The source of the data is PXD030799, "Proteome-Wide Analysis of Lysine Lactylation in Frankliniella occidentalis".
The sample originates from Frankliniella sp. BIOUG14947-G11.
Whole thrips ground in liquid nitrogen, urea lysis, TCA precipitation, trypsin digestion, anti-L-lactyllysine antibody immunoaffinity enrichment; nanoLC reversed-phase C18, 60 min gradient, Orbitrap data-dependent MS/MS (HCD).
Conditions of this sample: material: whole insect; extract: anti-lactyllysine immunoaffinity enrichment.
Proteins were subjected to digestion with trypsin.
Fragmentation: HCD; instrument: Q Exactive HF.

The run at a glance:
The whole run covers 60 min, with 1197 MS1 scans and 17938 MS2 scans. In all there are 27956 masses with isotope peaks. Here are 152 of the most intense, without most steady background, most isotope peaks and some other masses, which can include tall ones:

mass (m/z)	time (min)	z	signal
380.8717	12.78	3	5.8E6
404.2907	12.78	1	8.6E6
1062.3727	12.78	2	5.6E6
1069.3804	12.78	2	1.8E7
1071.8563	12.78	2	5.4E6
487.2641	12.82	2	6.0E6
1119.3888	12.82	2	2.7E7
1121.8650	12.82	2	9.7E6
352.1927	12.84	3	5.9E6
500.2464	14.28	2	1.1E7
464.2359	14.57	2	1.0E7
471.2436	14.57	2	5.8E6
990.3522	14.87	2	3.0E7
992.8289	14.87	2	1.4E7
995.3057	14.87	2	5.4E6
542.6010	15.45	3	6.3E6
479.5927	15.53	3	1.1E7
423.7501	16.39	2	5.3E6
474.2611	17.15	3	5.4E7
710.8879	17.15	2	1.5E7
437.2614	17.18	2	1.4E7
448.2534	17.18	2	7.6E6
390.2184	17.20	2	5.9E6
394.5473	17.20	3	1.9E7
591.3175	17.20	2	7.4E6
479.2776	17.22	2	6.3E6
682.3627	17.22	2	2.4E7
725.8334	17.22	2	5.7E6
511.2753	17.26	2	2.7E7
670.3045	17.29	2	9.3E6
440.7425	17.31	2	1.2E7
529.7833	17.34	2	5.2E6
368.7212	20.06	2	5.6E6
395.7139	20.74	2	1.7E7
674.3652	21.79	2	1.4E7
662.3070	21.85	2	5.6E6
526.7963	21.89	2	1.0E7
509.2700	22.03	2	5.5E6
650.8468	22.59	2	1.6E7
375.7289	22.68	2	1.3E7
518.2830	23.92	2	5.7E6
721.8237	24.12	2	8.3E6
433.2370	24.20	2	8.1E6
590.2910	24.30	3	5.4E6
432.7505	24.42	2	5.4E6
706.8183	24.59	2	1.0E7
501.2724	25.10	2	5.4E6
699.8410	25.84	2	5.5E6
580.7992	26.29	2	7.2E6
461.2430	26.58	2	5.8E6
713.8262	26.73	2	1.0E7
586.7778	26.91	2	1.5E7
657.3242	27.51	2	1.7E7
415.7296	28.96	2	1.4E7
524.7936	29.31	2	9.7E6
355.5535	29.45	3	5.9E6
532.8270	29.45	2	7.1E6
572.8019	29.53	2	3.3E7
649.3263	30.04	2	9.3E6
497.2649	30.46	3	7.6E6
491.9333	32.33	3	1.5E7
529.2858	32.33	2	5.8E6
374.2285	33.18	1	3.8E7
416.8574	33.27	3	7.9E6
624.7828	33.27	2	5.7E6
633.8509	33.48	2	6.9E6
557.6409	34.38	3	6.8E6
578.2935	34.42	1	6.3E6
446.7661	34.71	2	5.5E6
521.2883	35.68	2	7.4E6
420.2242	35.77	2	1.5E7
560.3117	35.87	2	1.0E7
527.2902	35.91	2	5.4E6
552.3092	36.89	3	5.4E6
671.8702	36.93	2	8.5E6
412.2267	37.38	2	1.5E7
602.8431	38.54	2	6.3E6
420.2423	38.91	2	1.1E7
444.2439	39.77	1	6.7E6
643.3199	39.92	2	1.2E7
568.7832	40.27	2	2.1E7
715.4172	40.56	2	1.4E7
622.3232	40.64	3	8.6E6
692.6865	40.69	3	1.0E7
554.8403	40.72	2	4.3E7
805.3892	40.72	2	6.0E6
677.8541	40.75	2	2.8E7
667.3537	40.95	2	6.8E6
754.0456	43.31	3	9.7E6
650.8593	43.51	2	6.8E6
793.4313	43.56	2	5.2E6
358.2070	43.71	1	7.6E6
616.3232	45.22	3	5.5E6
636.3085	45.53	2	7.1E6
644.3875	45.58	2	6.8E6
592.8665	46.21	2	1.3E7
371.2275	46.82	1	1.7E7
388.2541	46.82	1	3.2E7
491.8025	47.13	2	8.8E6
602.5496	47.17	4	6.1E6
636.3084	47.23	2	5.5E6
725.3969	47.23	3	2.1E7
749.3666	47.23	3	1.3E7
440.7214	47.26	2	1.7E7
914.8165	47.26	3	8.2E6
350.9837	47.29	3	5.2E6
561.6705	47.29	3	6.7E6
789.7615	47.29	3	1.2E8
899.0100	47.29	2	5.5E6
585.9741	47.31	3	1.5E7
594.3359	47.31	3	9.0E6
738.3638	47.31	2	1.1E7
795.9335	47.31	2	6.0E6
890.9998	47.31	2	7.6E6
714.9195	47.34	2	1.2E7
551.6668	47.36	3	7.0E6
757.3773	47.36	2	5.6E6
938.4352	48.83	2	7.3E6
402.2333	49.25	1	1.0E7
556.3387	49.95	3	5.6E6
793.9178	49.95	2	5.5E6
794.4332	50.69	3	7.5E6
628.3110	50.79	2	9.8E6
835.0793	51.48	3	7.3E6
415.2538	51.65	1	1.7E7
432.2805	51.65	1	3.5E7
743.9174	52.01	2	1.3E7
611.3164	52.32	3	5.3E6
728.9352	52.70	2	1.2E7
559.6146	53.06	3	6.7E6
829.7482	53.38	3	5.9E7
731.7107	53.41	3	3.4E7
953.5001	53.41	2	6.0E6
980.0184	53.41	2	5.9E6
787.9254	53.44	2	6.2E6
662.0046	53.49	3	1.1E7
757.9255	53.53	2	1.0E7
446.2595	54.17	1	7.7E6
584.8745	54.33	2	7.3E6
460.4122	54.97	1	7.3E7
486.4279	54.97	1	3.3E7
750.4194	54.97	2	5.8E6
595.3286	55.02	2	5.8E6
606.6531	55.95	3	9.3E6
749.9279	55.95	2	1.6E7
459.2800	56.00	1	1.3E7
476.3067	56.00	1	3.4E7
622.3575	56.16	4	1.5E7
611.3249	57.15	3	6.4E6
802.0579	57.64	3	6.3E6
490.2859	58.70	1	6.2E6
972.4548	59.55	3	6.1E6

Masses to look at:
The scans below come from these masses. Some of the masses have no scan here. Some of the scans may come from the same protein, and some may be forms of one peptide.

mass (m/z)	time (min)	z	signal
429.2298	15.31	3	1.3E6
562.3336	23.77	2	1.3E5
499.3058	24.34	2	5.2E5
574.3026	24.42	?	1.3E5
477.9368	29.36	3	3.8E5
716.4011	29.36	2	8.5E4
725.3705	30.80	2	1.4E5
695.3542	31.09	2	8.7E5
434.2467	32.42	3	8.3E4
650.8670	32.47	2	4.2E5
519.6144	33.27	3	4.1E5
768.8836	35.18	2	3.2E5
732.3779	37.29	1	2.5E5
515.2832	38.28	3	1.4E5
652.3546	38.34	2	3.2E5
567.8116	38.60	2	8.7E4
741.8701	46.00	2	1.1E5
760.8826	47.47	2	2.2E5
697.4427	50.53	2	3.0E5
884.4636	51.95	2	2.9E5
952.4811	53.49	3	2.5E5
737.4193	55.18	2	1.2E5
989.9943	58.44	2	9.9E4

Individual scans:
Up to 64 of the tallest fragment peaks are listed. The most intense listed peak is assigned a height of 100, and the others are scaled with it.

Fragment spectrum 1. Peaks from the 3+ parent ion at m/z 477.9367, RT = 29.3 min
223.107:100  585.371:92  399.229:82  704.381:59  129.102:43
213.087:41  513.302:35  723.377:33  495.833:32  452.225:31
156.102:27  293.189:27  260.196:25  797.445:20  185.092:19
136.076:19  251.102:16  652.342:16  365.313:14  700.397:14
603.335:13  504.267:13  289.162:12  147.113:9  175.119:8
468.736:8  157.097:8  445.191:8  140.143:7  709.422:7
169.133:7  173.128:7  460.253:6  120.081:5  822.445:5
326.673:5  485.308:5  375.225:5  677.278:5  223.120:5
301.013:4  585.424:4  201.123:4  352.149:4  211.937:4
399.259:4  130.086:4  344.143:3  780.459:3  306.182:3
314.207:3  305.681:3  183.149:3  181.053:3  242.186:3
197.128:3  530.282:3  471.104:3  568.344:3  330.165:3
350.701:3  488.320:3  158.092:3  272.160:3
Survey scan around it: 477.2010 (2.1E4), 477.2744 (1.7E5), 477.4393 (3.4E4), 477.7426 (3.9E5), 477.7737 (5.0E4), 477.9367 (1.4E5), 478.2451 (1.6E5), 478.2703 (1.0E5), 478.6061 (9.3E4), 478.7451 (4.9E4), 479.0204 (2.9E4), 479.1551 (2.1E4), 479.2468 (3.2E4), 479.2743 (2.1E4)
Ion assignments: 175.119 [y1+], 289.162 [y3+], 452.225 [y4+], 652.342 [y5+], 326.673 [y5++], 723.377 [y6+], 822.445 [y7+], 460.253 [y8++], 513.302 [b5+], 305.681 [b6++], 709.422 [b7+], 780.459 [b8+], 158.092 [y1-NH3+], 485.308 [a5+], 136.076 [Imm-Y]
Assignment: KVDAVPVAK[+72.0211]YGGR (0.90)
Protein: Isocitrate dehydrogenase [NAD] subunit gamma, mitochondrial isoform X1 (LOC113214657, A0A6J1TAN5, Frankliniella occidentalis)

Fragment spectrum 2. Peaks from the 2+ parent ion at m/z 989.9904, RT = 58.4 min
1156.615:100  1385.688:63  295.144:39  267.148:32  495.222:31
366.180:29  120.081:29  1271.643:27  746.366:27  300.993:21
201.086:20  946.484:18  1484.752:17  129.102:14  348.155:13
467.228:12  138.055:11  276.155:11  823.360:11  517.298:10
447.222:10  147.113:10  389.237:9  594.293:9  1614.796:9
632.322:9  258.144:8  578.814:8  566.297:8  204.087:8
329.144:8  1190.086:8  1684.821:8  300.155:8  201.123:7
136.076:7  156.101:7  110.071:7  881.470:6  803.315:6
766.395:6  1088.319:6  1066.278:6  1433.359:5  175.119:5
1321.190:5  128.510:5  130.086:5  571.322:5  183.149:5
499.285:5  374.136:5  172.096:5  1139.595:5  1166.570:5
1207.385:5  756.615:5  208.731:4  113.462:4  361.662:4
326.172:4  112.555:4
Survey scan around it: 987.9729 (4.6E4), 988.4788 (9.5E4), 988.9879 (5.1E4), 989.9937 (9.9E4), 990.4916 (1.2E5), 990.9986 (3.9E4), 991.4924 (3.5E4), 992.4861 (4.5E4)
Ion assignments: 147.113 [y1+], 276.155 [y2+], 389.237 [y3+], 517.298 [y4+], 632.322 [y5+], 746.366 [y6+], 946.484 [y7+], 1156.615 [y9+], 578.814 [y9++], 1271.643 [y10+], 1385.688 [y11+], 1484.752 [y12+], 1684.821 [y14+], 295.144 [b2+], 366.180 [b3+], 495.222 [b4+], 594.293 [b5+], 823.360 [b7+], 129.102 [y1-H2O+], 130.086 [y1-NH3+], 258.144 [y2-H2O+], 499.285 [y4-H2O+], 1139.595 [y9-NH3+], 267.148 [a2+], 467.228 [a4+], 566.297 [a5+], 201.086 [internal AE], 300.155 [internal AEV], 326.172 [internal DPL], 329.144 [internal VND], 348.155 [internal FAE], 447.222 [internal FAEV], 120.081 [Imm-F]
Assignment: FFAEVNDPLK[+72.0211]NDQLEK (0.90)
Protein: Very long-chain specific acyl-CoA dehydrogenase, mitochondrial (LOC113203933, A0A6J1S0V4, Frankliniella occidentalis)

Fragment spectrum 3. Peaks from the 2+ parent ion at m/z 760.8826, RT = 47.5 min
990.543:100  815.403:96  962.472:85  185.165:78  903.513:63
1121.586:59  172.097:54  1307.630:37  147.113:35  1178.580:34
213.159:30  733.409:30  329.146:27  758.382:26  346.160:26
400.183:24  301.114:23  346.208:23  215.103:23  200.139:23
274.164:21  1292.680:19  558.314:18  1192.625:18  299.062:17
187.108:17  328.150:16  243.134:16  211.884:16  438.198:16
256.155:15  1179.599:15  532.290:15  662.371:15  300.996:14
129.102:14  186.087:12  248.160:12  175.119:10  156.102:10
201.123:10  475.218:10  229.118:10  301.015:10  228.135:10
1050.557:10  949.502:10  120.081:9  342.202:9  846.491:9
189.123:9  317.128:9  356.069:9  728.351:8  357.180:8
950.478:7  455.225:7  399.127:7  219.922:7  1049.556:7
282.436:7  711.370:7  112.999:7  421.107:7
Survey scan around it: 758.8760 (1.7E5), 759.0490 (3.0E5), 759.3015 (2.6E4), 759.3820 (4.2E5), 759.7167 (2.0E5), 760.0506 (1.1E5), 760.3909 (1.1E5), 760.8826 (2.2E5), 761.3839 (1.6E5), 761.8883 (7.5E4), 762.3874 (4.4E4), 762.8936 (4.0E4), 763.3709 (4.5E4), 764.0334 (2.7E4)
Ion assignments: 147.113 [y1+], 248.160 [y2+], 662.371 [y5+], 733.409 [y6+], 846.491 [y7+], 903.513 [y8+], 990.543 [y9+], 1121.586 [y10+], 1192.625 [y11+], 215.103 [b2+], 329.146 [b3+], 400.183 [b4+], 129.102 [y1-H2O+], 187.108 [a2+], 301.114 [internal DNA], 317.128 [internal NAM], 357.180 [internal GLAD]
Assignment: VDNAMSGLADK[+72.0211]VTK (0.90)
Protein: Receptor expression-enhancing protein (LOC113202657, A0A6J1S1V0, Frankliniella occidentalis)

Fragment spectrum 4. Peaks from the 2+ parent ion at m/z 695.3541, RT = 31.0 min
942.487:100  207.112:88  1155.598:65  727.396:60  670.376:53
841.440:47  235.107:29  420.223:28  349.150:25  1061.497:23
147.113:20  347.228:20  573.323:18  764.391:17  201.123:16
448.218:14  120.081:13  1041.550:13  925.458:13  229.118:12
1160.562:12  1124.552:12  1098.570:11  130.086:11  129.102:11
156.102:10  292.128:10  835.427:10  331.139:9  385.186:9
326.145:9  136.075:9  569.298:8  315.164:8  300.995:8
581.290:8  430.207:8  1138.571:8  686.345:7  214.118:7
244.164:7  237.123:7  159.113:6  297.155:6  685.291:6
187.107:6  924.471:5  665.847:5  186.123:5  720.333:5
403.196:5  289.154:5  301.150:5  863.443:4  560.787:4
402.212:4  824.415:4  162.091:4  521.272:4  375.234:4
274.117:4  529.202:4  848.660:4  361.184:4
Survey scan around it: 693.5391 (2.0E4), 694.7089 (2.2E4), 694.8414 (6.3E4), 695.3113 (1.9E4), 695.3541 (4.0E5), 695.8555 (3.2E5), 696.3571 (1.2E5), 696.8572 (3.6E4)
Ion assignments: 147.113 [y1+], 347.228 [y2+], 573.323 [y4+], 670.376 [y5+], 727.396 [y6+], 841.440 [y7+], 942.487 [y8+], 1041.550 [y9+], 1098.570 [y10+], 1155.598 [y11+], 235.107 [b2+], 292.128 [b3+], 349.150 [b4+], 448.218 [b5+], 720.333 [b8+], 129.102 [y1-H2O+], 130.086 [y1-NH3+], 824.415 [y7-NH3+], 924.471 [y8-H2O+], 925.458 [y8-NH3+], 1138.571 [y11-NH3+], 569.298 [y11-H2O++], 274.117 [b3-H2O+], 331.139 [b4-H2O+], 430.207 [b5-H2O+], 207.112 [a2+], 420.223 [a5+], 686.345 [precursor-H2O++], 201.123 [internal VT], 214.118 [internal GGV], 297.155 [internal VTN-H2O], 315.164 [internal VTN], 361.184 [internal FGGV], 120.081 [Imm-F]
Assignment: SFGGVTNGPPEK[+72.0211]K (0.90)
Protein: Very long-chain specific acyl-CoA dehydrogenase, mitochondrial (LOC113203933, A0A6J1S0V4, Frankliniella occidentalis)

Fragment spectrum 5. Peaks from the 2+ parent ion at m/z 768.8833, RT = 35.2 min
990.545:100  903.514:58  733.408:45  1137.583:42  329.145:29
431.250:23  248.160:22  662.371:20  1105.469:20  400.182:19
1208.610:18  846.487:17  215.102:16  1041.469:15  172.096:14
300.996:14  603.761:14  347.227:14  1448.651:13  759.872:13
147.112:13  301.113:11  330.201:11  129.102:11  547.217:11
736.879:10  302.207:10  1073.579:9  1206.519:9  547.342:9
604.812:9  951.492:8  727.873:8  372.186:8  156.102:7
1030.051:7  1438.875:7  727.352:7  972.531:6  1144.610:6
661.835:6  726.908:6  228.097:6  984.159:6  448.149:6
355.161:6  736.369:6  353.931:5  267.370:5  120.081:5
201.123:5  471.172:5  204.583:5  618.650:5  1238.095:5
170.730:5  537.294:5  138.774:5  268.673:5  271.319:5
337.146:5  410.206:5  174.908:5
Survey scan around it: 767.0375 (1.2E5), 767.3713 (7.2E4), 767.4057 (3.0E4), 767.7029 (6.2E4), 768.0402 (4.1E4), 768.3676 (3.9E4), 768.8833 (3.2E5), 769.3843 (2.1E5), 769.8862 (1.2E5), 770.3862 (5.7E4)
Compared with scan 3, this peptide measures about 16.00 Da heavier. Shared peaks include scan 3's b4+, y1+, y2+, y5+, y6+, y7+, y8+ and y9+. Moved by the same mass: scan 3's y10+ to 1137.583, y11+ to 1208.610.
Ion assignments: 147.112 [y1+], 248.160 [y2+], 347.227 [y3+], 547.342 [y4+], 662.371 [y5+], 733.408 [y6+], 846.487 [y7+], 903.514 [y8+], 990.545 [y9+], 1137.583 [y10+], 1208.610 [y11+], 604.812 [y11++], 661.835 [y12++], 215.102 [b2+], 329.145 [b3+], 400.182 [b4+], 547.217 [b5+], 129.102 [y1-H2O+], 330.201 [y3-NH3+], 972.531 [y9-H2O+], 1073.579 [y10-CH4SO+], 372.186 [a4+], 736.879 [precursor-CH4SO++], 759.872 [precursor-H2O++], 201.123 [internal VT], 301.113 [internal DNA], 448.149 [internal DNAM[+15.9949]]
Assignment: VDNAM[+15.9949]SGLADK[+72.0211]VTK (0.90)
Protein: Receptor expression-enhancing protein (LOC113202657, A0A6J1S1V0, Frankliniella occidentalis)

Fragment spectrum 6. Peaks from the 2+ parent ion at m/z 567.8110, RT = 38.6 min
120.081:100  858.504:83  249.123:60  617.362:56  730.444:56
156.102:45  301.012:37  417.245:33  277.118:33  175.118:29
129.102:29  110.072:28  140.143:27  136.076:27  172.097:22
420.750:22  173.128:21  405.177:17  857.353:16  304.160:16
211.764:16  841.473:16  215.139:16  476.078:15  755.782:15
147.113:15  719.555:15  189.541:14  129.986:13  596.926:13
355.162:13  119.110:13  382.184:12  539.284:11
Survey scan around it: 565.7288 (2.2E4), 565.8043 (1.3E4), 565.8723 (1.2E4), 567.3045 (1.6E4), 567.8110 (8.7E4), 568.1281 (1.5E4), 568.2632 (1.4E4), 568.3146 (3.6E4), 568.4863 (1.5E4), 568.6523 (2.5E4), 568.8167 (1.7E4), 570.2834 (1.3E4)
Ion assignments: 175.118 [y1+], 304.160 [y2+], 417.245 [y3+], 617.362 [y4+], 730.444 [y5+], 858.504 [y6+], 277.118 [b2+], 405.177 [b3+], 841.473 [y6-NH3+], 420.750 [y6-H2O++], 249.123 [a2+], 120.081 [Imm-F]
Assignment: FEQLK[+72.0211]IER (0.90)
Protein: Polyadenylate-binding protein (LOC113210703, A0A6J1SUN9, Frankliniella occidentalis)

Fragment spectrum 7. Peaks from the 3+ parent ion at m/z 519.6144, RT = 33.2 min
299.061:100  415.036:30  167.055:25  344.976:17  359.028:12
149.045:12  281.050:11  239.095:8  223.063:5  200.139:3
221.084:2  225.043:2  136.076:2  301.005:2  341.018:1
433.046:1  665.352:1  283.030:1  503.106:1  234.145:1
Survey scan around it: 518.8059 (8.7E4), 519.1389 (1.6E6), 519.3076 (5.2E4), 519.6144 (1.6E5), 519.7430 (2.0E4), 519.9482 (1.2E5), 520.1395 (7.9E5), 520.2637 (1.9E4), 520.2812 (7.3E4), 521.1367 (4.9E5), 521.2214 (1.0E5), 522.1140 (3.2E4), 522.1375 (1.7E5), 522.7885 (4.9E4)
Ion assignments: 234.145 [y2+], 665.352 [y12++], 200.139 [a2+]
Assignment: NLAGHTTDLK[+72.0211]SLSK (0.35)
Protein: Ferritin (LOC113210300, A0A6J1ST08, Frankliniella occidentalis), if the peptide is right

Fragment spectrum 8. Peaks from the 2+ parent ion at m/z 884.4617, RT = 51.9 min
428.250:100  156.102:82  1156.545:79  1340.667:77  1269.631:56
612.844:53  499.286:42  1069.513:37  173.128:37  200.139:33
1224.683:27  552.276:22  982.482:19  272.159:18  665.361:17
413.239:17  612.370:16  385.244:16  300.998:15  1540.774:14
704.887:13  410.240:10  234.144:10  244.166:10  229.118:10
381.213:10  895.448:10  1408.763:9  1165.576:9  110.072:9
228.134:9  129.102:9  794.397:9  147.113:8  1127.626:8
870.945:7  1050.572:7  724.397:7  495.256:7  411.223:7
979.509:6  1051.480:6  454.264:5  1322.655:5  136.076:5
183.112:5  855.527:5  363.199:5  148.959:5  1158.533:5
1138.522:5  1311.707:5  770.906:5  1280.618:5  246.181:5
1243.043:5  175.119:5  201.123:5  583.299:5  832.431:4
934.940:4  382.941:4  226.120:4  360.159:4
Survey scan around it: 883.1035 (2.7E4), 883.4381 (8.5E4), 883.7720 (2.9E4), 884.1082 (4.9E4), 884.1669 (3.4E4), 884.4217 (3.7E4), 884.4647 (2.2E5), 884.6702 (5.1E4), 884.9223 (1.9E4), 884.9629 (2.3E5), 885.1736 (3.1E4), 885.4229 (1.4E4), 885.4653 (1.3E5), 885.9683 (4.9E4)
Ion assignments: 147.113 [y1+], 234.144 [y2+], 381.213 [y3+], 495.256 [y4+], 552.276 [y5+], 665.361 [y6+], 794.397 [y7+], 895.448 [y8+], 982.482 [y9+], 1069.513 [y10+], 1156.545 [y11+], 1269.631 [y12+], 1340.667 [y13+], 1540.774 [y14+], 228.134 [b2+], 428.250 [b3+], 499.286 [b4+], 612.370 [b5+], 129.102 [y1-H2O+], 363.199 [y3-H2O+], 1322.655 [y13-H2O+], 410.240 [b3-H2O+], 411.223 [b3-NH3+], 200.139 [a2+], 173.128 [internal LS-CO], 183.112 [internal LS-H2O], 201.123 [internal LS], 244.166 [internal K[+72.0211]A-CO], 272.159 [internal K[+72.0211]A], 385.244 [internal LK[+72.0211]A]
Assignment: NLK[+72.0211]ALSSSTELGNFSK (0.90)
Protein: Very long-chain specific acyl-CoA dehydrogenase, mitochondrial (LOC113203933, A0A6J1S0V4, Frankliniella occidentalis)

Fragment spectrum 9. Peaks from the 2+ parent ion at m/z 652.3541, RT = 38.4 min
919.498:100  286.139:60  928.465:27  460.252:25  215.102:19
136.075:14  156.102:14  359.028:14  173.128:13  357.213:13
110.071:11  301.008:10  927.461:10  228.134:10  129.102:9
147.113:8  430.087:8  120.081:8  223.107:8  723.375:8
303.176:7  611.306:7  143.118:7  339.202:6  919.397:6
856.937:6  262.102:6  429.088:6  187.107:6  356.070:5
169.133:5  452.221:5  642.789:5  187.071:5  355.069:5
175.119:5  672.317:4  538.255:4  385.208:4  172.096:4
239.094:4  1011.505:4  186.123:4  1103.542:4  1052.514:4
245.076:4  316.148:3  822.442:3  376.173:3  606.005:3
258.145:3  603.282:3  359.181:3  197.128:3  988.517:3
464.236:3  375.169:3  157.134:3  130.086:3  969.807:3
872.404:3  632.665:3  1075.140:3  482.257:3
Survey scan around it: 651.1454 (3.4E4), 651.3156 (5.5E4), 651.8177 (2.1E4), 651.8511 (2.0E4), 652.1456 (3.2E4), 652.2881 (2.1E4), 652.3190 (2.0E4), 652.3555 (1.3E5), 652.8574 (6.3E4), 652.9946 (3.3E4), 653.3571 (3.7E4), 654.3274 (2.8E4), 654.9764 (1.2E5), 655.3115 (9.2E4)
Compared with scan 1, this peptide measures about 128.09 Da lighter. Recurring here: that scan's y1+, y4+, y6+, y7+ and y8++. Shifted by that mass: that scan's b5+ to 385.208 (b4+ here).
Ion assignments: 175.119 [y1+], 452.221 [y4+], 723.375 [y6+], 822.442 [y7+], 919.498 [y8+], 460.252 [y8++], 215.102 [b2+], 286.139 [b3+], 385.208 [b4+], 482.257 [b5+], 187.107 [a2+], 258.145 [a3+], 357.213 [a4+], 169.133 [internal VP-CO], 187.071 [internal DA], 197.128 [internal VP], 136.075 [Imm-Y]
Assignment: VDAVPVAK[+72.0211]YGGR (0.90)
Protein: Isocitrate dehydrogenase [NAD] subunit gamma, mitochondrial isoform X1 (LOC113214657, A0A6J1TAN5, Frankliniella occidentalis)

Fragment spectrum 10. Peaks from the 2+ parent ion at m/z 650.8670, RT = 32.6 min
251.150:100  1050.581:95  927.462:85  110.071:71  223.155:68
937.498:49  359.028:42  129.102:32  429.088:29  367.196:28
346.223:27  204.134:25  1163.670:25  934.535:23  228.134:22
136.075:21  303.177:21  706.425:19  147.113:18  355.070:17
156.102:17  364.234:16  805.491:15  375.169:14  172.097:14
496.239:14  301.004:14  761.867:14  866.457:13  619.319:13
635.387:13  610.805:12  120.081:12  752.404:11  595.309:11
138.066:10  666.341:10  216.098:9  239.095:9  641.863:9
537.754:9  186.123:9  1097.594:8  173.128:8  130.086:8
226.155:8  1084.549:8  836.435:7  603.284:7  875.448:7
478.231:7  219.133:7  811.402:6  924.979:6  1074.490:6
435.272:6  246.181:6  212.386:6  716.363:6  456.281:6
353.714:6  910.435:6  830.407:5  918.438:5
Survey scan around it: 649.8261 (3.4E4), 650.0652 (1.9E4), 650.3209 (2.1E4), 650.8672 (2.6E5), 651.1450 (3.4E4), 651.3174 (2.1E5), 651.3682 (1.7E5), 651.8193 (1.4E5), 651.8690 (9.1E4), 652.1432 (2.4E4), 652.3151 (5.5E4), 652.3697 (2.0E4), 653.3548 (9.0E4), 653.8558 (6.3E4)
Ion assignments: 147.113 [y1+], 204.134 [y2+], 367.196 [y3+], 496.239 [y4+], 595.309 [y5+], 666.341 [y6+], 866.457 [y7+], 937.498 [y8+], 1050.581 [y9+], 1163.670 [y10+], 251.150 [b2+], 364.234 [b3+], 435.272 [b4+], 635.387 [b5+], 706.425 [b6+], 353.714 [b6++], 805.491 [b7+], 934.535 [b8+], 1097.594 [b9+], 129.102 [y1-H2O+], 130.086 [y1-NH3+], 186.123 [y2-H2O+], 478.231 [y4-H2O+], 346.223 [b3-H2O+], 223.155 [a2+], 641.863 [precursor-H2O++], 456.281 [internal IAK[+72.0211]A], 110.071 [Imm-H], 136.075 [Imm-Y]
Assignment: HLIAK[+72.0211]AVEYGK (0.90)
Protein: Transaldolase (LOC113213512, A0A6J1T482, Frankliniella occidentalis)

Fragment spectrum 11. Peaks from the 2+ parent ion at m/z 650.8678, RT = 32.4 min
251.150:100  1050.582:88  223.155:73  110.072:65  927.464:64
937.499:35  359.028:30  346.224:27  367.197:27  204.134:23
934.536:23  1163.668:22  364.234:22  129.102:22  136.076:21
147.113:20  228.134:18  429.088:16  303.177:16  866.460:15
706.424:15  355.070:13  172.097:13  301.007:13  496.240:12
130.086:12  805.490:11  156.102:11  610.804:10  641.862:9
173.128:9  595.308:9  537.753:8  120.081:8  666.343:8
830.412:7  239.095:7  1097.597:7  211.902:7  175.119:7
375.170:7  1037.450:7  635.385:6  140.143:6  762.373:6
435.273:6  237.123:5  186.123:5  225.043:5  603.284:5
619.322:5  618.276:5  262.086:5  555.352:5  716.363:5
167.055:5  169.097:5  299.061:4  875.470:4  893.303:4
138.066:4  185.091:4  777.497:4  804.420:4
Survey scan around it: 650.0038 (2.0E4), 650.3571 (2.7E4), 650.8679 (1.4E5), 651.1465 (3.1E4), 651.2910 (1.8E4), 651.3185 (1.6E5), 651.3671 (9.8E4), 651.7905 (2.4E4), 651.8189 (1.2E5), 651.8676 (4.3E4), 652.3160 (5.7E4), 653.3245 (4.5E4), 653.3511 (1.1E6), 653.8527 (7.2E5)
Same precursor as scan 10 and at about the same time. Shared peaks include scan 10's y3+, y4+, y5+, y6+, y7+, y8+, y9+ and y10+.
Ion assignments: 147.113 [y1+], 204.134 [y2+], 367.197 [y3+], 496.240 [y4+], 595.308 [y5+], 666.343 [y6+], 866.460 [y7+], 937.499 [y8+], 1050.582 [y9+], 1163.668 [y10+], 251.150 [b2+], 364.234 [b3+], 435.273 [b4+], 635.385 [b5+], 706.424 [b6+], 805.490 [b7+], 934.536 [b8+], 1097.597 [b9+], 129.102 [y1-H2O+], 130.086 [y1-NH3+], 186.123 [y2-H2O+], 346.224 [b3-H2O+], 223.155 [a2+], 777.497 [a7+], 641.862 [precursor-H2O++], 110.072 [Imm-H], 136.076 [Imm-Y]
Assignment: HLIAK[+72.0211]AVEYGK (0.90)
Protein: Transaldolase (LOC113213512, A0A6J1T482, Frankliniella occidentalis)

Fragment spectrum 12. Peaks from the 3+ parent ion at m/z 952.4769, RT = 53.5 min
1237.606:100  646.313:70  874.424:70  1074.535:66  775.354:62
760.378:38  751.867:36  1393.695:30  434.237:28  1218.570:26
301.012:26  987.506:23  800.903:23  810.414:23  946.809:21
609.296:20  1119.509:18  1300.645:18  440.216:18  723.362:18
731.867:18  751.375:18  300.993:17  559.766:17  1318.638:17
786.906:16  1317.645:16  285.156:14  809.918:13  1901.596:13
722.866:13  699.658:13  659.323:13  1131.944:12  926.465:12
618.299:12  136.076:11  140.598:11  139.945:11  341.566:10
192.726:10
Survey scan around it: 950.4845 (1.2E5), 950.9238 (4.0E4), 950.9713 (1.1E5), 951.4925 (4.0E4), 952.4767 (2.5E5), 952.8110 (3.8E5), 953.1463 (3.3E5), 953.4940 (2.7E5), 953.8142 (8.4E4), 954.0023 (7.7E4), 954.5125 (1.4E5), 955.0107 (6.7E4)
Ion assignments: 434.237 [y4+], 646.313 [y6+], 775.354 [y7+], 874.424 [y8+], 987.506 [y9+], 1074.535 [y10+], 1237.606 [y11+], 1393.695 [y13+], 618.299 [b10++], 731.867 [b12++], 760.378 [b13++], 809.918 [b14++], 440.216 [b3-NH3+], 1119.509 [b9-NH3+], 559.766 [b9-H2O++], 1218.570 [b10-NH3+], 609.296 [b10-H2O++], 1317.645 [b11-NH3+], 659.323 [b11-NH3++], 722.866 [b12-H2O++], 723.362 [b12-NH3++], 751.375 [b13-H2O++], 751.867 [b13-NH3++], 800.903 [b14-H2O++], 946.809 [precursor-NH3+++], 285.156 [internal VQG], 136.076 [Imm-Y], 810.414 [b14++ isotope], 1318.638 [b11-NH3+ isotope]
Assignment: QQK[+72.0211]EELHNGVVQGVYSLVEPDGTTR (0.35)
Protein: Larval cuticle protein A3A-like (LOC113202389, A0A6J1RTZ4, Frankliniella occidentalis), if the peptide is right

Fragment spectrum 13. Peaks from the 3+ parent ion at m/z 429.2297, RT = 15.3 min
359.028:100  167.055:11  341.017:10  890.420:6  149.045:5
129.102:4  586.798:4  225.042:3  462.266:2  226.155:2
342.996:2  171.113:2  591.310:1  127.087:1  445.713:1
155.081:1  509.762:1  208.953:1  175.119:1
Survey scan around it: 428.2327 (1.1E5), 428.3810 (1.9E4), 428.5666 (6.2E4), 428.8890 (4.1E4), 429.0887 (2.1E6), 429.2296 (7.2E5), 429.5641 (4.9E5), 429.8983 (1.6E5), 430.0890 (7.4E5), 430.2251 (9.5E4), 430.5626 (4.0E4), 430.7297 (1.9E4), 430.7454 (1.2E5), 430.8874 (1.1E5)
Ion assignments: 175.119 [y1+], 462.266 [y3+], 591.310 [y4+], 890.420 [y7+], 445.713 [y7++], 509.762 [y8++], 586.798 [y10++], 171.113 [b2+]
Assignment: LGPKPSDESK[+72.0211]R (0.40)
Protein: Muscle-specific protein 20 (LOC113213987, A0A6J1T7Z0, Frankliniella occidentalis), if the peptide is right

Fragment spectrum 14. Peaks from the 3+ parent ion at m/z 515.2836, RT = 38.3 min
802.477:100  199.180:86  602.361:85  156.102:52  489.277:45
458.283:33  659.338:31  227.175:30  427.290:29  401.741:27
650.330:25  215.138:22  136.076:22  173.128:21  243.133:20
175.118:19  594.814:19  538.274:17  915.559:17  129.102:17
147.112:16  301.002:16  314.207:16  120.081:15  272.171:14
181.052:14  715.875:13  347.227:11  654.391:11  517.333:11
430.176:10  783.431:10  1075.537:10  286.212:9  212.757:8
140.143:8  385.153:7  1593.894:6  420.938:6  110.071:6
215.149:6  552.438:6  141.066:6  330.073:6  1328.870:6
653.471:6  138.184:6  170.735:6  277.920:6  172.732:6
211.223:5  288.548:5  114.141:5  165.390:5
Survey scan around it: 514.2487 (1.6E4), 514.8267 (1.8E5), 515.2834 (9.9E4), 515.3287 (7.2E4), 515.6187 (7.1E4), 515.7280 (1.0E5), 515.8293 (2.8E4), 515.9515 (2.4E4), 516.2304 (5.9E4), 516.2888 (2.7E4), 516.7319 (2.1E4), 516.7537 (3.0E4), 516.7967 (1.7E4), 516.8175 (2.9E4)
Ion assignments: 147.112 [y1+], 347.227 [y2+], 517.333 [y4+], 654.391 [y5+], 783.431 [y6+], 1075.537 [y8+], 538.274 [y8++], 594.814 [y9++], 659.338 [y10++], 715.875 [y11++], 227.175 [b2+], 129.102 [y1-H2O+], 650.330 [y10-H2O++], 199.180 [a2+], 110.071 [Imm-H], 136.076 [Imm-Y]
Assignment: IIELYEEHGIK[+72.0211]K (0.90)
Protein: Transaldolase (LOC113213512, A0A6J1T482, Frankliniella occidentalis)

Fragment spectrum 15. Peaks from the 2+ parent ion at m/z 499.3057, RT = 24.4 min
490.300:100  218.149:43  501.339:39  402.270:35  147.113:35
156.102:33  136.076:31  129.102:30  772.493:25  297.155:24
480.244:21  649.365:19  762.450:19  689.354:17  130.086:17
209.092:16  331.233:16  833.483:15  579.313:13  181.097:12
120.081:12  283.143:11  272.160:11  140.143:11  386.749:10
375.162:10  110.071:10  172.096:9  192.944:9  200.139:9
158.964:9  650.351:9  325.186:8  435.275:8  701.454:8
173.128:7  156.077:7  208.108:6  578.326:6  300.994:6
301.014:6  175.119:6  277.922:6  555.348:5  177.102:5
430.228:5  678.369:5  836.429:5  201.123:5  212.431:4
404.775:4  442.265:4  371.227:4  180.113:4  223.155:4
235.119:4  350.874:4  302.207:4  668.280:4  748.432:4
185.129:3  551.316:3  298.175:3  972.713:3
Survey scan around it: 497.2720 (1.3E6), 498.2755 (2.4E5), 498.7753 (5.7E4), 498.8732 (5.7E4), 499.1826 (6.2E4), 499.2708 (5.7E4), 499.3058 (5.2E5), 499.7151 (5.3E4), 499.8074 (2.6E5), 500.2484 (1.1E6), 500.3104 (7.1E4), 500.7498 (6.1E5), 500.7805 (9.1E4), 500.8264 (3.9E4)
Ion assignments: 147.113 [y1+], 218.149 [y2+], 331.233 [y3+], 402.270 [y4+], 501.339 [y5+], 701.454 [y6+], 772.493 [y7+], 386.749 [y7++], 435.275 [y8++], 297.155 [b3+], 129.102 [y1-H2O+], 130.086 [y1-NH3+], 200.139 [y2-H2O+], 201.123 [y2-NH3+], 208.108 [b2-H2O+], 209.092 [b2-NH3+], 480.244 [b4-NH3+], 578.326 [b5-H2O+], 579.313 [b5-NH3+], 649.365 [b6-H2O+], 650.351 [b6-NH3+], 325.186 [b6-H2O++], 762.450 [b7-H2O+], 833.483 [b8-H2O+], 490.300 [precursor-H2O++], 185.129 [internal AI], 272.160 [internal AK[+72.0211]], 371.227 [internal AK[+72.0211]V], 442.265 [internal AK[+72.0211]VA]
Assignment: QPAK[+72.0211]VAIAK (0.90)
Protein: Larval cuticle protein A3A-like (LOC113202389, A0A6J1RTZ4, Frankliniella occidentalis)

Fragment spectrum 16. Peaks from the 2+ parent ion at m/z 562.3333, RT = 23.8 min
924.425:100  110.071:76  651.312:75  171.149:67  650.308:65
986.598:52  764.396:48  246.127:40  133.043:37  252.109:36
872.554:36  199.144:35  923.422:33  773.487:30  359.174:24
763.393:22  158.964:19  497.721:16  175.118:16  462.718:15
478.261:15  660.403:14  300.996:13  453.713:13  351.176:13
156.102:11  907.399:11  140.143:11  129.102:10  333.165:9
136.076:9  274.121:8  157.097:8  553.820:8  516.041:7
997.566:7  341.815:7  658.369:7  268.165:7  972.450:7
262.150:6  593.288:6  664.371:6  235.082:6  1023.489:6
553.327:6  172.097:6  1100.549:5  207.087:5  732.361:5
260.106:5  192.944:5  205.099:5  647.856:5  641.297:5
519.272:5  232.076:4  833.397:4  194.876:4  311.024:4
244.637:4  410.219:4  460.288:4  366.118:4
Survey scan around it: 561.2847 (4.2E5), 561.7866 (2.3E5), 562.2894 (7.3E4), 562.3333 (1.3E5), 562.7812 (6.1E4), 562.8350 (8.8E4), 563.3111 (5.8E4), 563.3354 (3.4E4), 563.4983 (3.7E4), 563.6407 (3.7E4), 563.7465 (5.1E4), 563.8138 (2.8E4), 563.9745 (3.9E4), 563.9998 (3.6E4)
Ion assignments: 175.118 [y1+], 460.288 [y4+], 660.403 [y5+], 773.487 [y6+], 872.554 [y7+], 986.598 [y8+], 252.109 [b2+], 351.176 [b3+], 664.371 [b5+], 235.082 [b2-NH3+], 333.165 [b3-H2O+], 410.219 [b7-NH3++], 553.327 [precursor-H2O++], 553.820 [precursor-NH3++], 110.071 [Imm-H]
Assignment: HNVIK[+72.0211]TAIR (0.90)
Protein: Probable 26S proteasome non-ATPase regulatory subunit 3 (LOC113204036, A0A6J1S2H5, Frankliniella occidentalis)

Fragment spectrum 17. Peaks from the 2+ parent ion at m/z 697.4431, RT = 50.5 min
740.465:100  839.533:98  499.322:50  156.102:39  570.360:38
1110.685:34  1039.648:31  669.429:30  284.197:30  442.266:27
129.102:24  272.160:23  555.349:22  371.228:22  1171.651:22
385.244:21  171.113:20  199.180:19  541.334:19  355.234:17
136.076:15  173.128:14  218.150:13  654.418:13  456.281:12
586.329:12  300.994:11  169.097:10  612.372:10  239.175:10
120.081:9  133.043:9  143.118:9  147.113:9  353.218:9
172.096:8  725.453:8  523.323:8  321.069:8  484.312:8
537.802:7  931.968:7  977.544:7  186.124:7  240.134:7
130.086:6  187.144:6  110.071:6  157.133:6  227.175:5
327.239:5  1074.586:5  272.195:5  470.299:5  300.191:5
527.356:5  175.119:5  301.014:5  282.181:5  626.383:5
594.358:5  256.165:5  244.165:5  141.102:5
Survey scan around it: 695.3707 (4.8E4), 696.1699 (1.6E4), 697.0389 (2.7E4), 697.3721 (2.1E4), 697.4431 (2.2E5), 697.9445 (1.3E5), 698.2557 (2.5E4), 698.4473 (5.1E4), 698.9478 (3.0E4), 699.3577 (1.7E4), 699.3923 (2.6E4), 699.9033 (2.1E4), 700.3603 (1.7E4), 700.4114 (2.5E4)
Ion assignments: 147.113 [y1+], 218.150 [y2+], 499.322 [y5+], 570.360 [y6+], 669.429 [y7+], 740.465 [y8+], 839.533 [y9+], 1039.648 [y10+], 1110.685 [y11+], 171.113 [b2+], 284.197 [b3+], 355.234 [b4+], 555.349 [b5+], 654.418 [b6+], 725.453 [b7+], 129.102 [y1-H2O+], 130.086 [y1-NH3+], 385.244 [y4-NH3+], 523.323 [b11-H2O++], 143.118 [a2+], 327.239 [a4+], 527.356 [a5+], 141.102 [internal AP-CO], 169.097 [internal AP], 240.134 [internal APA], 244.165 [internal AK[+72.0211]-CO], 256.165 [internal AIA], 272.160 [internal AK[+72.0211]], 272.195 [internal K[+72.0211]V-CO], 282.181 [internal PAI], 300.191 [internal K[+72.0211]V], 353.218 [internal APAI], 371.228 [internal AK[+72.0211]V], 442.266 [internal AK[+72.0211]VA], 456.281 [internal AIAK[+72.0211]], 470.299 [internal K[+72.0211]VAV], 484.312 [internal IAK[+72.0211]V]
Assignment: VAIAK[+72.0211]VAVAPAIAK (0.90)
Protein: Larval cuticle protein A3A-like (LOC113202389, A0A6J1RTZ4, Frankliniella occidentalis)

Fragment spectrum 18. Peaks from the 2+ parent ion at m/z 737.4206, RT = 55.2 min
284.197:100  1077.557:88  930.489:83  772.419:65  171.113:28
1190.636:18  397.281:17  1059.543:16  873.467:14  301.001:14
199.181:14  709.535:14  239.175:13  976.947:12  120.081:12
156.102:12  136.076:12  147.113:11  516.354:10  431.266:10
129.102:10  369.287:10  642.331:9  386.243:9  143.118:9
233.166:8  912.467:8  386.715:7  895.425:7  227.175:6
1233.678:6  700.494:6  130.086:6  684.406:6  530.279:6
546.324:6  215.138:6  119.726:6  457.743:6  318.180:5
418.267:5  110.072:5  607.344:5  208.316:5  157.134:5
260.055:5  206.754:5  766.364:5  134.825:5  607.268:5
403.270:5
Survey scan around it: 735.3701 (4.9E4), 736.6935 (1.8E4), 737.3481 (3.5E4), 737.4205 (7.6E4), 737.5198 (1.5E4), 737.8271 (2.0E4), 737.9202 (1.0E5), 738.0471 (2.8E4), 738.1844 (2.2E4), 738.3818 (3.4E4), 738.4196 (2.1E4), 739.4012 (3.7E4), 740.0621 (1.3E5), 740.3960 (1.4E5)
Ion assignments: 147.113 [y1+], 418.267 [y3+], 546.324 [y4+], 772.419 [y6+], 386.715 [y6++], 873.467 [y7+], 930.489 [y8+], 1077.557 [y9+], 1190.636 [y10+], 171.113 [b2+], 284.197 [b3+], 397.281 [b4+], 129.102 [y1-H2O+], 130.086 [y1-NH3+], 1059.543 [y9-H2O+], 530.279 [y9-H2O++], 684.406 [b7-H2O+], 143.118 [a2+], 369.287 [a4+], 199.181 [internal IL-CO], 227.175 [internal IL], 318.180 [internal LFG], 431.266 [internal LLFG], 120.081 [Imm-F]
Assignment: GILLFGTPEQK[+72.0211]AK (0.90)
Protein: Very long-chain specific acyl-CoA dehydrogenase, mitochondrial (LOC113203933, A0A6J1S0V4, Frankliniella occidentalis)

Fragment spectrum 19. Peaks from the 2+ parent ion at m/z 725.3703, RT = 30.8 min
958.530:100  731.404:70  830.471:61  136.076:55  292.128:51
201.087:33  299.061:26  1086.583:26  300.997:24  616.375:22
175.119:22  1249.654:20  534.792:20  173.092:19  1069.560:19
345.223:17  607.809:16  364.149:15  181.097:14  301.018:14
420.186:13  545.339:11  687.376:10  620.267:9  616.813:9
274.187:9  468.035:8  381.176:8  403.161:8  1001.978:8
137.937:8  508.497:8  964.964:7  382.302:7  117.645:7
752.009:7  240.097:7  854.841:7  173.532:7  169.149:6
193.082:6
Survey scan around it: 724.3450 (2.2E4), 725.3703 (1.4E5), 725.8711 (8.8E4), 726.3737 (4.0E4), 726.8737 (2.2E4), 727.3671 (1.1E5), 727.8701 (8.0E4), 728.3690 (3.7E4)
Ion assignments: 175.119 [y1+], 274.187 [y2+], 345.223 [y3+], 545.339 [y4+], 616.375 [y5+], 731.404 [y6+], 830.471 [y7+], 958.530 [y8+], 1086.583 [y9+], 1249.654 [y10+], 201.087 [b2+], 364.149 [b3+], 620.267 [b5+], 1069.560 [y9-NH3+], 534.792 [y9-H2O++], 616.813 [y10-NH3++], 173.092 [a2+], 292.128 [internal YQ], 420.186 [internal YQQ], 136.076 [Imm-Y]
Assignment: AEYQQVDAK[+72.0211]AVR (0.90)
Protein: Uncharacterized protein LOC113212925 (LOC113212925, A0A9C6TSE1, Frankliniella occidentalis)

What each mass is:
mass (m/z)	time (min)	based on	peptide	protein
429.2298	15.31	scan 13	LGPKPSDESK[+72.0211]R (only a guess)	Muscle-specific protein 20 (A0A6J1T7Z0), if the peptide is right
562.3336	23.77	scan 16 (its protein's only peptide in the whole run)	HNVIK[+72.0211]TAIR	Probable 26S proteasome non-ATPase regulatory subunit 3 (A0A6J1S2H5) (rests on one peptide)
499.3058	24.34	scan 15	QPAK[+72.0211]VAIAK	Larval cuticle protein A3A-like (A0A6J1RTZ4)
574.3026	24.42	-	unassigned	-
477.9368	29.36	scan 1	KVDAVPVAK[+72.0211]YGGR	Isocitrate dehydrogenase [NAD] subunit gamma, mitochondrial isoform X1 (A0A6J1TAN5)
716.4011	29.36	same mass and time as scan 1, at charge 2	KVDAVPVAK[+72.0211]YGGR	Isocitrate dehydrogenase [NAD] subunit gamma, mitochondrial isoform X1 (A0A6J1TAN5)
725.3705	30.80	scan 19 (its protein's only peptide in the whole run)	AEYQQVDAK[+72.0211]AVR	Uncharacterized protein LOC113212925 (A0A9C6TSE1) (rests on one peptide)
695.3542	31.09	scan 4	SFGGVTNGPPEK[+72.0211]K	Very long-chain specific acyl-CoA dehydrogenase, mitochondrial (A0A6J1S0V4)
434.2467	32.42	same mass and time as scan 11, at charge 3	HLIAK[+72.0211]AVEYGK	Transaldolase (A0A6J1T482)
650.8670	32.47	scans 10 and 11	HLIAK[+72.0211]AVEYGK	Transaldolase (A0A6J1T482)
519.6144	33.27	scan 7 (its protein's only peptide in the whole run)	NLAGHTTDLK[+72.0211]SLSK (only a guess)	Ferritin (A0A6J1ST08), if the peptide is right (rests on one peptide)
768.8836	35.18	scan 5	VDNAM[+15.9949]SGLADK[+72.0211]VTK	Receptor expression-enhancing protein (A0A6J1S1V0)
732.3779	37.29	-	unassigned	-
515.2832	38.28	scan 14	IIELYEEHGIK[+72.0211]K	Transaldolase (A0A6J1T482)
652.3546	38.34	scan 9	VDAVPVAK[+72.0211]YGGR	Isocitrate dehydrogenase [NAD] subunit gamma, mitochondrial isoform X1 (A0A6J1TAN5)
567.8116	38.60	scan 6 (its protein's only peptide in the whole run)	FEQLK[+72.0211]IER	Polyadenylate-binding protein (A0A6J1SUN9) (rests on one peptide)
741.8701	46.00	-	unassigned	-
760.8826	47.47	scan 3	VDNAMSGLADK[+72.0211]VTK	Receptor expression-enhancing protein (A0A6J1S1V0)
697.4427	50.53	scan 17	VAIAK[+72.0211]VAVAPAIAK	Larval cuticle protein A3A-like (A0A6J1RTZ4)
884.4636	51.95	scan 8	NLK[+72.0211]ALSSSTELGNFSK	Very long-chain specific acyl-CoA dehydrogenase, mitochondrial (A0A6J1S0V4)
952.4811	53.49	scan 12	QQK[+72.0211]EELHNGVVQGVYSLVEPDGTTR (only a guess)	Larval cuticle protein A3A-like (A0A6J1RTZ4), if the peptide is right
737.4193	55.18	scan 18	GILLFGTPEQK[+72.0211]AK	Very long-chain specific acyl-CoA dehydrogenase, mitochondrial (A0A6J1S0V4)
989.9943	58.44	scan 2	FFAEVNDPLK[+72.0211]NDQLEK	Very long-chain specific acyl-CoA dehydrogenase, mitochondrial (A0A6J1S0V4)

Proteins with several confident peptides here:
- Scans 1 and 9: 2 peptides of Isocitrate dehydrogenase [NAD] subunit gamma, mitochondrial isoform X1 (LOC113214657, A0A6J1TAN5, Frankliniella occidentalis). These scans cover residues 44-56 of its 403 residues.
- Scans 2, 4, 8 and 18: 4 peptides of Very long-chain specific acyl-CoA dehydrogenase, mitochondrial (LOC113203933, A0A6J1S0V4, Frankliniella occidentalis). These scans cover residues 94-109, 170-182, 269-281 and 599-614 of its 636 residues.
- Scans 10, 11 and 14: 2 peptides of Transaldolase (LOC113213512, A0A6J1T482, Frankliniella occidentalis). These scans cover residues 62-72 and 127-138 of its 336 residues.
- Scans 15 and 17: 2 peptides of Larval cuticle protein A3A-like (LOC113202389, A0A6J1RTZ4, Frankliniella occidentalis). These scans cover residues 134-151 of its 165 residues. Scan 12 may belong here too.